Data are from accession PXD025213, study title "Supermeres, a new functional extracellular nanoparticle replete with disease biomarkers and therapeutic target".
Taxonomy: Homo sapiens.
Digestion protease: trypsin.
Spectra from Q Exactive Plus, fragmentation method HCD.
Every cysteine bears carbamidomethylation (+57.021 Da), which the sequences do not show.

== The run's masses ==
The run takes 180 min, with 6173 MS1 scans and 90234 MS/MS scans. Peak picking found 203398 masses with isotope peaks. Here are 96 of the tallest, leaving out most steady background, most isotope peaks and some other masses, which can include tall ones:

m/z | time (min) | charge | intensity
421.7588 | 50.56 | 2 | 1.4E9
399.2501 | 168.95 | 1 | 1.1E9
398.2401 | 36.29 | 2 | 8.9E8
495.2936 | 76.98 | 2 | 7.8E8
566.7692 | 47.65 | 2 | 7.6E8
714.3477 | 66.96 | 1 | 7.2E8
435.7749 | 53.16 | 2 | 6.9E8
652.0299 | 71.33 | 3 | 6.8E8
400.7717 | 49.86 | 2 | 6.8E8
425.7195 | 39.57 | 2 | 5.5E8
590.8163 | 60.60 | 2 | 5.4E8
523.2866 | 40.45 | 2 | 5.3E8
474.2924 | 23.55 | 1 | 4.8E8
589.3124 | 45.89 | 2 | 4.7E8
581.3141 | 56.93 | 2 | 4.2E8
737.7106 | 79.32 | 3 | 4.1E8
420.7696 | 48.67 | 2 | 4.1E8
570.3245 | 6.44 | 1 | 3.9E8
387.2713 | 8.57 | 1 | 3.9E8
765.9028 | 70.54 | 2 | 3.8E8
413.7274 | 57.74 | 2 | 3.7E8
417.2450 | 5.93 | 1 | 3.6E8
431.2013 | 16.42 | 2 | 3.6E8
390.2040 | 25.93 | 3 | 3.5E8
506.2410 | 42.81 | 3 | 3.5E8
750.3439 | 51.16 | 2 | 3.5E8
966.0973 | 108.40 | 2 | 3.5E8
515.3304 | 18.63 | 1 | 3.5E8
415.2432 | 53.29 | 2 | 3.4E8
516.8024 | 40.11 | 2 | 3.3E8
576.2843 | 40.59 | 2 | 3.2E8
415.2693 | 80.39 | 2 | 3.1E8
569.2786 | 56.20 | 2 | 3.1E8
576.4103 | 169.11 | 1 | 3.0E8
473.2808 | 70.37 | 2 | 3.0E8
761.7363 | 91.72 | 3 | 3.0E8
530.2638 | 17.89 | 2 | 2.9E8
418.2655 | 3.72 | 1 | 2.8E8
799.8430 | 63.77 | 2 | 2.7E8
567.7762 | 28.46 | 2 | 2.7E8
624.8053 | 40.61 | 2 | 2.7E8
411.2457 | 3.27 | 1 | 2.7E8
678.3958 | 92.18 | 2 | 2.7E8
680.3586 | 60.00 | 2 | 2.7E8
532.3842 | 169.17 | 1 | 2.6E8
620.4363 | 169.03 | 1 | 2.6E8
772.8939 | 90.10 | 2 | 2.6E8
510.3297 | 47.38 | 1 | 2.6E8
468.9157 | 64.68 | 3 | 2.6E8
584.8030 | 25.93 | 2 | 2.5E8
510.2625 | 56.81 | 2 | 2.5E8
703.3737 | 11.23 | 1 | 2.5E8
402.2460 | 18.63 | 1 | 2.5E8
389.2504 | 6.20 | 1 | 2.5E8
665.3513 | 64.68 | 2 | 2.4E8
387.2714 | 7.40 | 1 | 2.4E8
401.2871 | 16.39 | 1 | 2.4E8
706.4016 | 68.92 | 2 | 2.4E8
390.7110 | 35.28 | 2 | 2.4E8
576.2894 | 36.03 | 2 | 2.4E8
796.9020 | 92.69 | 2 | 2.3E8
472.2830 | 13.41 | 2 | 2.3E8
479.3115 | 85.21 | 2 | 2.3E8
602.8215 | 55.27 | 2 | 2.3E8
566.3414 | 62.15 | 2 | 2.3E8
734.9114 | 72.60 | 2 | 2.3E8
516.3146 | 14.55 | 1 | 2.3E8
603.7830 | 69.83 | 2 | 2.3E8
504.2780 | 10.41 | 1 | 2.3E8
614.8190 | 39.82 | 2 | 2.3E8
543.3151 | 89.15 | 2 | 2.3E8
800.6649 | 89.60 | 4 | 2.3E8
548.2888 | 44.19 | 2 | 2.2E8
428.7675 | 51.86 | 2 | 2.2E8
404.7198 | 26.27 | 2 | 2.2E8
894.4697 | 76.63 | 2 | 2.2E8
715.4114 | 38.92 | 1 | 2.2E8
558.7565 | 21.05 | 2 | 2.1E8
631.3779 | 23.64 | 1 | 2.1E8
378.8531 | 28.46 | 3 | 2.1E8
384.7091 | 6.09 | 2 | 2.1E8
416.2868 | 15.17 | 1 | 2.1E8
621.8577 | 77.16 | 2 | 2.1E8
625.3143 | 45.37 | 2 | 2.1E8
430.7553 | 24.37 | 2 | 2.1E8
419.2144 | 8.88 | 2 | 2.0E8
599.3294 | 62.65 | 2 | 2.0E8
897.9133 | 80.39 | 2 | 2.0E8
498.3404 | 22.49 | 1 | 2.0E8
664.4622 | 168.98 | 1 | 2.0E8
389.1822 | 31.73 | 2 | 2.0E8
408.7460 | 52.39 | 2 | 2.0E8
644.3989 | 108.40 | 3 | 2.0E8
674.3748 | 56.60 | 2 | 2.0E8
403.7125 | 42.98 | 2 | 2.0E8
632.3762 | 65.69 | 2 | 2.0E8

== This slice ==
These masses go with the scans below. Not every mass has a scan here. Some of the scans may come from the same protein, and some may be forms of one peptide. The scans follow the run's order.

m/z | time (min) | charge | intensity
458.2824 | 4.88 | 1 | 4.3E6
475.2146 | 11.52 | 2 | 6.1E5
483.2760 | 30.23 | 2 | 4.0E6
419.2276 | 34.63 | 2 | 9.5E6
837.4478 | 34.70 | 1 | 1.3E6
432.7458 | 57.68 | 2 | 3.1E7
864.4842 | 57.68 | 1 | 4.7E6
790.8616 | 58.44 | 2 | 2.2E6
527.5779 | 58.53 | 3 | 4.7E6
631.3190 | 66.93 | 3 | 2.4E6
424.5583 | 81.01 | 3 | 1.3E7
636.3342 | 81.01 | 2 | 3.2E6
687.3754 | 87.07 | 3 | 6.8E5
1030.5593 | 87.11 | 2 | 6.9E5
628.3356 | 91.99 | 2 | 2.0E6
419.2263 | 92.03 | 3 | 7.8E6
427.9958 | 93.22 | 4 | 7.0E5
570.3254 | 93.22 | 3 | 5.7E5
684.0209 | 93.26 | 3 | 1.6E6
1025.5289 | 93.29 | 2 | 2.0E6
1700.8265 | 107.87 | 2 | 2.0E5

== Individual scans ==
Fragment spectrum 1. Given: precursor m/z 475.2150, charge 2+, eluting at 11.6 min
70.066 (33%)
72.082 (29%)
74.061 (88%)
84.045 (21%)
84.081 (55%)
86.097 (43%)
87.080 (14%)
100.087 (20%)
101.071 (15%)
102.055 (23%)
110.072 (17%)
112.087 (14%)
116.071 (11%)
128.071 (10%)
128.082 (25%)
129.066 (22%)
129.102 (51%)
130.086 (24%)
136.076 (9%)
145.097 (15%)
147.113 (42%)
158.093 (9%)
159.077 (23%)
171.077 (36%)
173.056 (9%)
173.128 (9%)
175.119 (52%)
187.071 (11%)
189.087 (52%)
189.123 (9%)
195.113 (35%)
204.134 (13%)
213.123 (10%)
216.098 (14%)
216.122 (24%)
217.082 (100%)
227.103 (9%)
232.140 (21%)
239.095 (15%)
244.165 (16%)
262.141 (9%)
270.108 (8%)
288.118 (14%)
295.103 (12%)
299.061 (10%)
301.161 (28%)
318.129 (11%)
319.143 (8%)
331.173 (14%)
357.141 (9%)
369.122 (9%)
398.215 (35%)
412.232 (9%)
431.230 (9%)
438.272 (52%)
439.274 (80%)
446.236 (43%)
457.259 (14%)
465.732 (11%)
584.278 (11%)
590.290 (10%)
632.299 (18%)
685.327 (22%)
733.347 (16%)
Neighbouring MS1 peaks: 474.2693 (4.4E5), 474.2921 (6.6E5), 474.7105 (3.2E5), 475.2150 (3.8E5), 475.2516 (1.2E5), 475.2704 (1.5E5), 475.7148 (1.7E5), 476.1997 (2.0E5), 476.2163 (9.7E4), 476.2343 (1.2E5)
Best candidate: unassigned

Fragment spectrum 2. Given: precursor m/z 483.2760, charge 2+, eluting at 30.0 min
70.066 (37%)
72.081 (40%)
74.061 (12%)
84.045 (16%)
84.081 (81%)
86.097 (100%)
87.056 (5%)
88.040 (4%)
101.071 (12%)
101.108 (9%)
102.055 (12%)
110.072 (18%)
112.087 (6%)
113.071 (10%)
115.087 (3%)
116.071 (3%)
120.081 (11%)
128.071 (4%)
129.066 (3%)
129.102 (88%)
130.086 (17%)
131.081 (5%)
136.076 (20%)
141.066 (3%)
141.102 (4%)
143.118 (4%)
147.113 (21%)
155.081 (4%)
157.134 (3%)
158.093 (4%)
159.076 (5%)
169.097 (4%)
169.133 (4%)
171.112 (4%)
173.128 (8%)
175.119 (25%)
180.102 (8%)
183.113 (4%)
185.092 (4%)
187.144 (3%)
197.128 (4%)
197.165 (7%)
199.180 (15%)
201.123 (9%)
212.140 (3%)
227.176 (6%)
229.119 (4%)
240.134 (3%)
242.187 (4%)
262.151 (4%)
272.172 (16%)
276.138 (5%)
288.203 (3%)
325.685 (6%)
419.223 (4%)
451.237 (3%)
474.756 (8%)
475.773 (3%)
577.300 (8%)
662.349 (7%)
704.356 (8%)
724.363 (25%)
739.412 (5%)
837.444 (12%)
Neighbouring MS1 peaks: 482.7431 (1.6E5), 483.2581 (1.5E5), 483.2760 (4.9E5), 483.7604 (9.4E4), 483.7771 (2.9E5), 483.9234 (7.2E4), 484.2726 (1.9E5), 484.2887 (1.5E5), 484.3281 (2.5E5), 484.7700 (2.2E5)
Best candidate: KLFGTSGQK
Confidence: secure, 98%
Lower-ranked matches: none in contention
From: Epidermal growth factor receptor (EGFR, P00533)
Assigned peaks: 147.113 is y(1) +K | 419.223 is y(4) +SGQ | 577.300 is y(6) +GT | 724.363 is y(7) +F | 837.444 is y(8) +L | 242.187 is b(2) +KL | 129.102 is y(1)-H2O | 130.086 is y(1)-NH3 | 101.108 is a(1) | 474.756 is p-NH3(2+) | 74.061 is immonium T | 84.045 is immonium Q-NH3 | 84.081 is immonium K-NH3 | 86.097 is immonium L/I | 101.071 is immonium Q | 120.081 is immonium F

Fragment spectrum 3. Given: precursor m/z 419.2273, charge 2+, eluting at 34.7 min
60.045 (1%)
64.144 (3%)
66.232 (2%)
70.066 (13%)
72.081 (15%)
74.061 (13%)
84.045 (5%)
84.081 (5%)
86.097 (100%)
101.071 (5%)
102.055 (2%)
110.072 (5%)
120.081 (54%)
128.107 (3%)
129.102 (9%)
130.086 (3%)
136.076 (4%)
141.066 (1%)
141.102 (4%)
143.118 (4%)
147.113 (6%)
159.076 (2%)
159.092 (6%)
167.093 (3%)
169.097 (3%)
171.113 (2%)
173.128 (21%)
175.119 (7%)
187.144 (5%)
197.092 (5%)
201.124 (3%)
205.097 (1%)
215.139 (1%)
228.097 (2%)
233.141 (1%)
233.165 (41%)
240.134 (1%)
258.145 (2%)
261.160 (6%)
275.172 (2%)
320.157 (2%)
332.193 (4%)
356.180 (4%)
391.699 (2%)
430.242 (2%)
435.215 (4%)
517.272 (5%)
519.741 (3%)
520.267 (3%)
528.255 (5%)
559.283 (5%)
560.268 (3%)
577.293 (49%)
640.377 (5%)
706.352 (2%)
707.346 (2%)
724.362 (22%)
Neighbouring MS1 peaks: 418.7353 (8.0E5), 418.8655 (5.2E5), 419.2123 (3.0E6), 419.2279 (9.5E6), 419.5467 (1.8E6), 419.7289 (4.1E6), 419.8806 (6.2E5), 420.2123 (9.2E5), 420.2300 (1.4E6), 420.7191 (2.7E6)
Compared with scan 2, the neutral mass is about 128.10 Da lighter. Recurring here: scan 2's y(1), y(6) and y(7).
Best candidate: LFGTSGQK
Confidence: secure, 99%
Lower-ranked matches: none in contention
From: Epidermal growth factor receptor (EGFR, P00533)
Assigned peaks: 147.113 is y(1) +K | 275.172 is y(2) +Q | 332.193 is y(3) +G | 520.267 is y(5) +TS | 577.293 is y(6) +G | 724.362 is y(7) +F | 261.160 is b(2) +LF | 129.102 is y(1)-H2O | 130.086 is y(1)-NH3 | 258.145 is y(2)-NH3 | 559.283 is y(6)-H2O | 560.268 is y(6)-NH3 | 706.352 is y(7)-H2O | 233.165 is a(2) | 141.066 is int. GT-H2O | 159.076 is int. GT | 205.097 is int. FG | 60.045 is immonium S | 74.061 is immonium T | 84.045 is immonium Q-NH3 | 84.081 is immonium K-NH3 | 86.097 is immonium L/I | 101.071 is immonium Q | 120.081 is immonium F

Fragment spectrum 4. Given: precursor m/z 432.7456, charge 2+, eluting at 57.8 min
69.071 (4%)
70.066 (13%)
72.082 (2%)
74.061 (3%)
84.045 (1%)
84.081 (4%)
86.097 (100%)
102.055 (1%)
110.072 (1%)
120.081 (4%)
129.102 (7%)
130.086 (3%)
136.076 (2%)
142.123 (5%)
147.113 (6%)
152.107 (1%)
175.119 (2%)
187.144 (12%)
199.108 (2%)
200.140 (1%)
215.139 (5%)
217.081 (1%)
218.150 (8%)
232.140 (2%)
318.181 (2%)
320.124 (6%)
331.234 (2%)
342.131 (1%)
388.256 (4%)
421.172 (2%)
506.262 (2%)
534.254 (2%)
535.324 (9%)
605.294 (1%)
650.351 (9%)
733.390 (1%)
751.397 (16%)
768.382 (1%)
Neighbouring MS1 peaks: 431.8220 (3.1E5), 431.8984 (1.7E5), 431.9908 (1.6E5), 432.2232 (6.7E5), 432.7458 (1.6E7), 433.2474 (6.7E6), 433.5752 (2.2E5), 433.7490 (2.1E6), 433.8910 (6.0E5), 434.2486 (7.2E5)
Best candidate: ITDFGLAK
Confidence: secure, 99%
Lower-ranked matches: none in contention
From: Epidermal growth factor receptor (EGFR, P00533)
Assigned peaks: 147.113 is y(1) +K | 218.150 is y(2) +A | 331.234 is y(3) +L | 388.256 is y(4) +G | 535.324 is y(5) +F | 650.351 is y(6) +D | 751.397 is y(7) +T | 215.139 is b(2) +IT | 534.254 is b(5) +DFG | 129.102 is y(1)-H2O | 130.086 is y(1)-NH3 | 200.140 is y(2)-H2O | 733.390 is y(7)-H2O | 187.144 is a(2) | 506.262 is a(5) | 217.081 is int. TD | 318.181 is int. FGL | 320.124 is int. DFG | 421.172 is int. TDFG | 74.061 is immonium T | 84.081 is immonium K-NH3 | 86.097 is immonium L/I | 120.081 is immonium F

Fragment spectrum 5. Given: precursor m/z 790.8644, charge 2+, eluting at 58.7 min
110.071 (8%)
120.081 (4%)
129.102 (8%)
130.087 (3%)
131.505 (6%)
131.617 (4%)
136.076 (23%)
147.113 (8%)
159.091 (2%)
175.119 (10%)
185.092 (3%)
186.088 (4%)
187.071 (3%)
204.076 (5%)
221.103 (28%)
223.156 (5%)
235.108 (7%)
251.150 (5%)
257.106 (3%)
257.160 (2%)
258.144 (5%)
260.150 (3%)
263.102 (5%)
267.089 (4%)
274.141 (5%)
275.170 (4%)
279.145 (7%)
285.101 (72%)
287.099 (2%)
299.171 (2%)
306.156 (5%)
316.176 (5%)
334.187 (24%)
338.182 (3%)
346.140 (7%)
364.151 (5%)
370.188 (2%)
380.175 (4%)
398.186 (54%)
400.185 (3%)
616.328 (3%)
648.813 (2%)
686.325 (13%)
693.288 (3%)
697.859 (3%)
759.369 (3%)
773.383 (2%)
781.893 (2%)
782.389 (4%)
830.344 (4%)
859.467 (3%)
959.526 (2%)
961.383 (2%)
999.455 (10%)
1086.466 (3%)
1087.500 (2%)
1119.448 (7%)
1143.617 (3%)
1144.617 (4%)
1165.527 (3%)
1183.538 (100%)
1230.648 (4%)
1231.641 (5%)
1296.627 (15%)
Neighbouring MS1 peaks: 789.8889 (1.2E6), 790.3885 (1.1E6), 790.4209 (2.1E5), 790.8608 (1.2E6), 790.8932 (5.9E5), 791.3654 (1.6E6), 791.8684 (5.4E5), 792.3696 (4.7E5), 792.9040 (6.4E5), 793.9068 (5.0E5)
Best candidate: M[+15.9949]HLPSPTDSNFYR
Confidence: secure, 99%
Lower-ranked matches: none in contention
From: Epidermal growth factor receptor (EGFR, P00533)
Assigned peaks: 175.119 is y(1) +R | 338.182 is y(2) +Y | 686.325 is y(5) +SNF | 999.455 is y(8) +PTD | 1183.538 is y(10) +PS | 1296.627 is y(11) +L | 648.813 is y(11)(2+) | 285.101 is b(2) +M[+15.9949]H | 398.186 is b(3) +L | 1165.527 is y(10)-H2O | 221.103 is b(2)-CH4SO | 267.089 is b(2)-H2O | 334.187 is b(3)-CH4SO | 380.175 is b(3)-H2O | 257.106 is a(2) | 370.188 is a(3) | 185.092 is int. PS | 223.156 is int. HL-CO | 251.150 is int. HL | 110.071 is immonium H | 120.081 is immonium F | 136.076 is immonium Y

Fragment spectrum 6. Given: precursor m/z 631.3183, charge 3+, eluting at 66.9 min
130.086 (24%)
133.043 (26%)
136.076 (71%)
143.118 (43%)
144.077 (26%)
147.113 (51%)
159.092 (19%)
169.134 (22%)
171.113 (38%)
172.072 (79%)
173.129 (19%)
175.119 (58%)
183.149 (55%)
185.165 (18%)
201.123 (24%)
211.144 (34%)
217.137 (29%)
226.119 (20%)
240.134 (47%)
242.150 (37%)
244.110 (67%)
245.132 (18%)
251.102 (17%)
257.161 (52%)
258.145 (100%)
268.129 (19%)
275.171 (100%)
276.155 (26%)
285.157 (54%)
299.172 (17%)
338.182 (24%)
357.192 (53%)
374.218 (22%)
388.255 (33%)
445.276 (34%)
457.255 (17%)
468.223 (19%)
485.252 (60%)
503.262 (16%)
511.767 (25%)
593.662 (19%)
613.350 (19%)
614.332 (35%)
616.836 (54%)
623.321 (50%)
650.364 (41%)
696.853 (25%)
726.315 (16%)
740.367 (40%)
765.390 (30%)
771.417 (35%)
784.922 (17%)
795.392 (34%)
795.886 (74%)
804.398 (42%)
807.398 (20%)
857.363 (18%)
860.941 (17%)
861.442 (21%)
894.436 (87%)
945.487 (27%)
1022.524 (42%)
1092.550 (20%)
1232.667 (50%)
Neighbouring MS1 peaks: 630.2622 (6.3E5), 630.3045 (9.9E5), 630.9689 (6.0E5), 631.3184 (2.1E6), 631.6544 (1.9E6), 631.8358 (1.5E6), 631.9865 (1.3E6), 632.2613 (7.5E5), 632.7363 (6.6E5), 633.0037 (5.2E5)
Best candidate: NGLQSCPIKEDSFLQR
Confidence: secure, 99%
Lower-ranked matches: none in contention
From: Epidermal growth factor receptor (EGFR, P00533)
Assigned peaks: 175.119 is y(1) +R | 650.364 is y(5) | 765.390 is y(6) +D | 894.436 is y(7) +E | 1022.524 is y(8) +K | 511.767 is y(8)(2+) | 1232.667 is y(10) +PI | 616.836 is y(10)(2+) | 696.853 is y(11)(2+) +C | 740.367 is y(12)(2+) +S | 804.398 is y(13)(2+) +Q | 860.941 is y(14)(2+) +L | 172.072 is b(2) +NG | 285.157 is b(3) +L | 795.392 is b(14)(2+) | 795.886 is y(13)-NH3(2+) | 268.129 is b(3)-NH3 | 144.077 is a(2) | 257.161 is a(3) | 299.172 is int. GLQ | 133.043 is immonium C(cam) | 861.442 is y(14)(2+) iso1

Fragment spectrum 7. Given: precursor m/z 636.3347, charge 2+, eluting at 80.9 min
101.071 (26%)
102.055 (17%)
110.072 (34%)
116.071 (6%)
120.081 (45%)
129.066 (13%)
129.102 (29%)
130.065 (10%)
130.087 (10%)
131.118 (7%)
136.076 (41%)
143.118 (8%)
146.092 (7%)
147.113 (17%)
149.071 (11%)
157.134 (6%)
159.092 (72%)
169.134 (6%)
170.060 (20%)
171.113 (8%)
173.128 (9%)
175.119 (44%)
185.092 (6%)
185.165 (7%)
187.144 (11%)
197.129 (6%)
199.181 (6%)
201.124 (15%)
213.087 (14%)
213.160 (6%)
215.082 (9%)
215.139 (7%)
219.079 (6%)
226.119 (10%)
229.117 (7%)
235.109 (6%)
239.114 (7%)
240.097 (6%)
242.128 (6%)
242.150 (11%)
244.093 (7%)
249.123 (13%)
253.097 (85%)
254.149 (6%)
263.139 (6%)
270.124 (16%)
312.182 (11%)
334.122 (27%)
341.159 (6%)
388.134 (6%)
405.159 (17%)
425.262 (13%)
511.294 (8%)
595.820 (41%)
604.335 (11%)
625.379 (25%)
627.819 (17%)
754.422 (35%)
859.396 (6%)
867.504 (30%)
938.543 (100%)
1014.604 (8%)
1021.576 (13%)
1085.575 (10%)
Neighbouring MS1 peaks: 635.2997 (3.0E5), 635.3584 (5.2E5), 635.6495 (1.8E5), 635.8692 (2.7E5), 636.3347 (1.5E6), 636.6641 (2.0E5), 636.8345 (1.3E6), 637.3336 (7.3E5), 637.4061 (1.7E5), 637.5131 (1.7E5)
Best candidate: WM[+15.9949]ALESILHR
Confidence: secure, 99%
Lower-ranked matches: none in contention
From: Epidermal growth factor receptor (EGFR, P00533)
Assigned peaks: 175.119 is y(1) +R | 312.182 is y(2) +H | 425.262 is y(3) +L | 625.379 is y(5) +SI | 754.422 is y(6) +E | 867.504 is y(7) +L | 938.543 is y(8) +A | 1085.575 is y(9) +M[+15.9949] | 334.122 is b(2) +WM[+15.9949] | 405.159 is b(3) +A | 1021.576 is y(9)-CH4SO | 270.124 is b(2)-CH4SO | 341.159 is b(3)-CH4SO | 604.335 is p-CH4SO(2+) | 627.819 is p-NH3(2+) | 102.055 is immonium E | 110.072 is immonium H | 159.092 is immonium W

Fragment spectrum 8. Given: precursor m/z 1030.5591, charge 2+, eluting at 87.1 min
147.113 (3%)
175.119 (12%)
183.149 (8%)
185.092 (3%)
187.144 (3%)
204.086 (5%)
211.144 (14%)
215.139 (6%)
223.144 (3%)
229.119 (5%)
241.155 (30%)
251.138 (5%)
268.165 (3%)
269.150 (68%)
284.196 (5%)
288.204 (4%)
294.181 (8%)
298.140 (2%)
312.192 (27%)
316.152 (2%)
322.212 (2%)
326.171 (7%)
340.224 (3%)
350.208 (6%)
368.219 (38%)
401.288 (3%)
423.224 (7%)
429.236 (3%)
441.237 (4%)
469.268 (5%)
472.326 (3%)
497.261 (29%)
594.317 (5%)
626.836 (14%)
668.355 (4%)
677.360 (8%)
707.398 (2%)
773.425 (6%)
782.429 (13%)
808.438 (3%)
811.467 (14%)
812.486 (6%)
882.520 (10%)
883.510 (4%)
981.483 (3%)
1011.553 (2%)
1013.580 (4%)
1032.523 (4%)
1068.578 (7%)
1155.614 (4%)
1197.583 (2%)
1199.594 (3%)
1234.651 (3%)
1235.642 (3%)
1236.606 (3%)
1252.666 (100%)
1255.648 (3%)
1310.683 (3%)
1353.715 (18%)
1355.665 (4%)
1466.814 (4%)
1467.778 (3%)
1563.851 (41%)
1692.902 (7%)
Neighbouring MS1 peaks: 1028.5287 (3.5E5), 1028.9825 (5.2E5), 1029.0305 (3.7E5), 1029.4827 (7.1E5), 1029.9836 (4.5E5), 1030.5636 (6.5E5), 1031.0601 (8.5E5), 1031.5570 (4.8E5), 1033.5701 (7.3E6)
Best candidate: [+26.0157]-ELVEPLTPSGEAPNQALLR
Confidence: probable, 85%
Lower-ranked matches: none in contention
From: Epidermal growth factor receptor (EGFR, P00533)
Assigned peaks: 175.119 is y(1) +R | 288.204 is y(2) +L | 401.288 is y(3) +L | 472.326 is y(4) +A | 882.520 is y(8) | 1011.553 is y(9) +E | 1068.578 is y(10) +G | 1155.614 is y(11) +S | 1252.666 is y(12) +P | 626.836 is y(12)(2+) | 1353.715 is y(13) +T | 677.360 is y(13)(2+) | 1563.851 is y(15) +PL | 782.429 is y(15)(2+) | 1692.902 is y(16) +E | 269.150 is b(2) +[+26.0157]-EL | 368.219 is b(3) +V | 497.261 is b(4) +E | 594.317 is b(5) +P | 707.398 is b(6) +L | 1234.651 is y(12)-H2O | 1235.642 is y(12)-NH3 | 668.355 is y(13)-H2O(2+) | 773.425 is y(15)-H2O(2+) | 251.138 is b(2)-H2O | 350.208 is b(3)-H2O | 241.155 is a(2) | 340.224 is a(3) | 469.268 is a(4) | 183.149 is int. PL-CO | 185.092 is int. PS | 187.144 is int. LT-CO | 211.144 is int. PL | 215.139 is int. LT | 229.119 is int. VE | 294.181 is int. PLT-H2O | 298.140 is int. EAP | 312.192 is int. PLT | 326.171 is int. VEP | 441.237 is int. EPLT

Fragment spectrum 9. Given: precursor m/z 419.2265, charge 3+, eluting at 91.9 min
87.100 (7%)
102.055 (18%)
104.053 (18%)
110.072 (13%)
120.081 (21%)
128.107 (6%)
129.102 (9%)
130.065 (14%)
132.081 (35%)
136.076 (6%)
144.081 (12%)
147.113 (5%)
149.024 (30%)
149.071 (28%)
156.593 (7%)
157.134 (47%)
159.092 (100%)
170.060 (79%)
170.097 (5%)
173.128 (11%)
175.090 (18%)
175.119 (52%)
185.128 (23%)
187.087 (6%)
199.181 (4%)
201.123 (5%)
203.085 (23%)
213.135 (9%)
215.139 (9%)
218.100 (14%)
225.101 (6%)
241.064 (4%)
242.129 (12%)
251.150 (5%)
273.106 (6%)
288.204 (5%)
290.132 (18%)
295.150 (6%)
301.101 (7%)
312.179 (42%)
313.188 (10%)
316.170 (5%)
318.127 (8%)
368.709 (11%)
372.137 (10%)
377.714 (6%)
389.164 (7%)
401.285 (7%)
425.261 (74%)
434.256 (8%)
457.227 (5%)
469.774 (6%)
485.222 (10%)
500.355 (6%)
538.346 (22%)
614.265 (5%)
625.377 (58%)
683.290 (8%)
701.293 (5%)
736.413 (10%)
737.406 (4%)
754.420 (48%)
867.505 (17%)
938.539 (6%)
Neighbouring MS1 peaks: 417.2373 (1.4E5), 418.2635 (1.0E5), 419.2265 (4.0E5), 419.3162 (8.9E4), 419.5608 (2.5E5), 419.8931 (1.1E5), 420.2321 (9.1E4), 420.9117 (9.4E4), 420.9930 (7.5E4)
Compared with scan 7, this peptide measures about 16.00 Da lighter. The peaks in common include scan 7's y(1), y(2), y(3), y(5), y(6), y(7) and y(8). Shifted by that mass: that scan's b(2) to 318.127, b(3) to 389.164.
Best candidate: WMALESILHR
Confidence: secure, 99%
Lower-ranked matches: none in contention
From: Epidermal growth factor receptor (EGFR, P00533)
Assigned peaks: 175.119 is y(1) +R | 312.179 is y(2) +H | 156.593 is y(2)(2+) | 425.261 is y(3) +L | 213.135 is y(3)(2+) | 538.346 is y(4) +I | 625.377 is y(5) +S | 754.420 is y(6) +E | 377.714 is y(6)(2+) | 867.505 is y(7) +L | 434.256 is y(7)(2+) | 938.539 is y(8) +A | 469.774 is y(8)(2+) | 318.127 is b(2) +WM | 389.164 is b(3) +A | 295.150 is y(2)-NH3 | 736.413 is y(6)-H2O | 368.709 is y(6)-H2O(2+) | 290.132 is a(2) | 157.134 is int. AL-CO | 173.128 is int. SI-CO | 175.090 is int. MA-CO | 185.128 is int. AL | 201.123 is int. SI | 203.085 is int. MA | 251.150 is int. LH | 316.170 is int. MAL | 102.055 is immonium E | 104.053 is immonium M | 110.072 is immonium H | 159.092 is immonium W

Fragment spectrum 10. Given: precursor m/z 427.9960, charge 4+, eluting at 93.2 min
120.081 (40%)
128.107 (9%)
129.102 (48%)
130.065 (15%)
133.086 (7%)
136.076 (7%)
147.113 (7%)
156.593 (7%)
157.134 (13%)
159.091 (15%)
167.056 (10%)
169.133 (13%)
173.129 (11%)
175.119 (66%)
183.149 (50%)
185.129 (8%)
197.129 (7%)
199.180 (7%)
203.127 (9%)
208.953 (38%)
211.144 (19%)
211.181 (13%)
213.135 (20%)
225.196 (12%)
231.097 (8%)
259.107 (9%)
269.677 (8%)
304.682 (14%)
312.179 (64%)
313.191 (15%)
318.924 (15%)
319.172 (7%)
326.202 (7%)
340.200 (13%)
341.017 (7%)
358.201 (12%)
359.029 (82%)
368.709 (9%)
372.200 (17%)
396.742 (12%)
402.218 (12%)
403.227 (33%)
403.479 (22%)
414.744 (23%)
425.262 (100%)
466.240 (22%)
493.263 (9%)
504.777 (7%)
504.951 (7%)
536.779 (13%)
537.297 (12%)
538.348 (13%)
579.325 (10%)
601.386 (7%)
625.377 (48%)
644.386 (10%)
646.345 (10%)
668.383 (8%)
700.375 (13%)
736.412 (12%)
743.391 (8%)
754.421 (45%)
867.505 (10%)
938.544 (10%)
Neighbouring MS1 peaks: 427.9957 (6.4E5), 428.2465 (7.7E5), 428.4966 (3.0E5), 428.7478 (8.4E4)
Relative to scan 7, the neutral mass is about 437.30 Da heavier. Recurring here: that scan's y(1), y(2), y(3), y(5), y(6), y(7) and y(8).
Best candidate: VPIKWM[+15.9949]ALESILHR
Confidence: secure, 99%
Lower-ranked matches: none in contention
From: Epidermal growth factor receptor (EGFR, P00533)
Assigned peaks: 175.119 is y(1) +R | 312.179 is y(2) +H | 156.593 is y(2)(2+) | 425.262 is y(3) +L | 213.135 is y(3)(2+) | 538.348 is y(4) +I | 269.677 is y(4)(2+) | 625.377 is y(5) +S | 313.191 is y(5)(2+) | 754.421 is y(6) +E | 867.505 is y(7) +L | 938.544 is y(8) +A | 700.375 is y(11)(2+) +KWM[+15.9949] | 504.951 is y(12)(3+) +I | 537.297 is y(13)(3+) +P | 403.227 is y(13)(4+) | 197.129 is b(2) +VP | 304.682 is y(5)-NH3(2+) | 736.412 is y(6)-H2O | 368.709 is y(6)-H2O(2+) | 668.383 is y(11)-CH4SO(2+) | 211.144 is b(4)-NH3(2+) | 169.133 is a(2) | 157.134 is int. AL-CO | 185.129 is int. AL | 743.391 is int. PIKWM[+15.9949]A | 159.091 is immonium W | 403.479 is y(13)(4+) iso1

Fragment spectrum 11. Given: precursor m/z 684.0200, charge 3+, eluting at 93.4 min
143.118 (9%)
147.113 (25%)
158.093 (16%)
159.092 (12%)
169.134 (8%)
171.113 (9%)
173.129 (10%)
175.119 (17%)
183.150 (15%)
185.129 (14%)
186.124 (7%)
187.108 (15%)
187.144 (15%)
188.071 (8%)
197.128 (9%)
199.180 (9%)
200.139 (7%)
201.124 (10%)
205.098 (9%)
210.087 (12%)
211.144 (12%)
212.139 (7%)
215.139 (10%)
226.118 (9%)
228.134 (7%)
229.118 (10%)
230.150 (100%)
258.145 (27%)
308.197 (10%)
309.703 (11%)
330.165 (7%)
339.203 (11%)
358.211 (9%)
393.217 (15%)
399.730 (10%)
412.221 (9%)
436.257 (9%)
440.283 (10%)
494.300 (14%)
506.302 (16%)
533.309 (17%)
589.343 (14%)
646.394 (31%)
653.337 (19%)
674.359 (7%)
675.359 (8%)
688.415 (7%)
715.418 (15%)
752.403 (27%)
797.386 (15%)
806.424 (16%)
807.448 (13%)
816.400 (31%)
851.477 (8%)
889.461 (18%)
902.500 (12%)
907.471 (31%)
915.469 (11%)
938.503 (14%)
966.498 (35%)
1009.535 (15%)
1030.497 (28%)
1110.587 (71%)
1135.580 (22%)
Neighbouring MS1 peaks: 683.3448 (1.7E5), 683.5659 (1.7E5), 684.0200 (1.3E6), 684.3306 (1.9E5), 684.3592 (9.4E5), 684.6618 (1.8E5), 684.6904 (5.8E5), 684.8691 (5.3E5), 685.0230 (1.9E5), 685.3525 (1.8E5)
Best candidate: LPQPPICTIDVYM[+15.9949]IM[+15.9949]VK
Confidence: secure, 98%
Lower-ranked matches: none in contention
From: Epidermal growth factor receptor (EGFR, P00533) (or a close relative)
Assigned peaks: 147.113 is y(1) +K | 393.217 is y(3) +M[+15.9949]V | 506.302 is y(4) +I | 653.337 is y(5) +M[+15.9949] | 816.400 is y(6) +Y | 915.469 is y(7) +V | 1030.497 is y(8) +D | 211.144 is b(2) +LP | 339.203 is b(3) +Q | 436.257 is b(4) +P | 533.309 is b(5) +P | 646.394 is b(6) +I | 806.424 is b(7) +C | 907.471 is b(8) +T | 1135.580 is b(10) +ID | 589.343 is y(5)-CH4SO | 752.403 is y(6)-CH4SO | 966.498 is y(8)-CH4SO | 889.461 is b(8)-H2O | 183.150 is a(2) | 308.197 is int. PPI | 330.165 is int. TID

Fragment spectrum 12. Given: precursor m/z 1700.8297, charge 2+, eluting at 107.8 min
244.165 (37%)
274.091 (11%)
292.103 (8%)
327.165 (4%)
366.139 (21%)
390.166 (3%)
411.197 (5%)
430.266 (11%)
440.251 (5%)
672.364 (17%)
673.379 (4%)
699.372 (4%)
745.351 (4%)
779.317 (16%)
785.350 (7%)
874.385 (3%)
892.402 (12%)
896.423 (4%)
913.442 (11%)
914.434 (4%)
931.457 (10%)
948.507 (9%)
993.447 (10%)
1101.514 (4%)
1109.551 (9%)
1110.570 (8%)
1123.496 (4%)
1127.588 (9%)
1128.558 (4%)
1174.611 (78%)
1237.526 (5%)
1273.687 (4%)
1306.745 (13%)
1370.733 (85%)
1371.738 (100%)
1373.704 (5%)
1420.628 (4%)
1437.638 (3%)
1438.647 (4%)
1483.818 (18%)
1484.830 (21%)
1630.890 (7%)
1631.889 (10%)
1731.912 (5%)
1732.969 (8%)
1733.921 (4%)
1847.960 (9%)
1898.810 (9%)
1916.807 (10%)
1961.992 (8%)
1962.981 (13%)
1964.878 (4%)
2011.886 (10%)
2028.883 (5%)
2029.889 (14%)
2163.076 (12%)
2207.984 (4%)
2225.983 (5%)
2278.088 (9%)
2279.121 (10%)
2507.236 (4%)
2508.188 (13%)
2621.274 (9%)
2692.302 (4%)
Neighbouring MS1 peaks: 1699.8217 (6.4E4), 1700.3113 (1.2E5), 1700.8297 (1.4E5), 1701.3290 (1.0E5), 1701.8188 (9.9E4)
Best candidate: YSSDPTGALTEDSIDDTFLPVPEYINQSVPK picked at isotope +2
Confidence: secure, 99%
Lower-ranked matches: none in contention
From: Epidermal growth factor receptor (EGFR, P00533)
Assigned peaks: 244.165 is y(2) +PK | 430.266 is y(4) +SV | 672.364 is y(6) +NQ | 948.507 is y(8) +YI | 1174.611 is y(10) +PE | 1273.687 is y(11) +V | 1370.733 is y(12) +P | 1483.818 is y(13) +L | 1630.890 is y(14) +F | 1731.912 is y(15) +T | 1961.992 is y(17) +DD | 2507.236 is y(22) | 779.317 is b(8) | 892.402 is b(9) +L | 993.447 is b(10) +T | 1237.526 is b(12) +ED | 1437.638 is b(14) +SI | 2028.883 is b(19) | 874.385 is b(9)-H2O | 327.165 is int. PTGA | 390.166 is int. PEY | 440.251 is int. PTGAL | 699.372 is int. PVPEYI | 745.351 is int. PEYINQ | 1371.738 is y(12) iso1 | 1438.647 is b(14) iso1 | 1484.830 is y(13) iso1 | 1631.889 is y(14) iso1 | 1962.981 is y(17) iso1 | 2029.889 is b(19) iso1

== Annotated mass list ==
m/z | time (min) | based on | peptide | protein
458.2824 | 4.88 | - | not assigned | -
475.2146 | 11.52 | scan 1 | not assigned | -
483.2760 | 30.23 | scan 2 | KLFGTSGQK | EGFR
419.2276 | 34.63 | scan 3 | LFGTSGQK | EGFR
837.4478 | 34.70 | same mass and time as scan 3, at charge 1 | LFGTSGQK | EGFR
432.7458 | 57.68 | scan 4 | ITDFGLAK | EGFR
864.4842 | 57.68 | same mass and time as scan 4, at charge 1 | ITDFGLAK | EGFR
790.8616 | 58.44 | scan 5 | M[+15.9949]HLPSPTDSNFYR | EGFR
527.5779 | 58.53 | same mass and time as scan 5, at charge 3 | M[+15.9949]HLPSPTDSNFYR | EGFR
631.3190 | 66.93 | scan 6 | NGLQSCPIKEDSFLQR | EGFR
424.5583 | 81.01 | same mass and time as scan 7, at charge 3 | WM[+15.9949]ALESILHR | EGFR
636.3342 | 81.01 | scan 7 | WM[+15.9949]ALESILHR | EGFR
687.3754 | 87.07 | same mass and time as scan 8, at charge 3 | [+26.0157]-ELVEPLTPSGEAPNQALLR | EGFR
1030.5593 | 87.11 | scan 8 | [+26.0157]-ELVEPLTPSGEAPNQALLR | EGFR
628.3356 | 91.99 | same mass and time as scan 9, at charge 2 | WMALESILHR | EGFR
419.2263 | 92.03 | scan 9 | WMALESILHR | EGFR
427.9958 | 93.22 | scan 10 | VPIKWM[+15.9949]ALESILHR | EGFR
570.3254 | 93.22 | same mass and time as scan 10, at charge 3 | VPIKWM[+15.9949]ALESILHR | EGFR
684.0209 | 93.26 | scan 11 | LPQPPICTIDVYM[+15.9949]IM[+15.9949]VK | EGFR (or a close relative)
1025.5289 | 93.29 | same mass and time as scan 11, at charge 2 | LPQPPICTIDVYM[+15.9949]IM[+15.9949]VK | EGFR (or a close relative)
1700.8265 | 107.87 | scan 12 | YSSDPTGALTEDSIDDTFLPVPEYINQSVPK picked at isotope +2 | EGFR

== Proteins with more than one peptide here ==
- Scans 2, 3, 4, 5, 6, 7, 8, 9, 10, 11 and 12: 10 peptides of Epidermal growth factor receptor (EGFR, P00533). These scans cover residues 479-487, 687-705, 853-860, 876-889, 933-949, 987-999 and 1053-1099 of its 1210 residues. 1 of the peptides could also come from a close relative.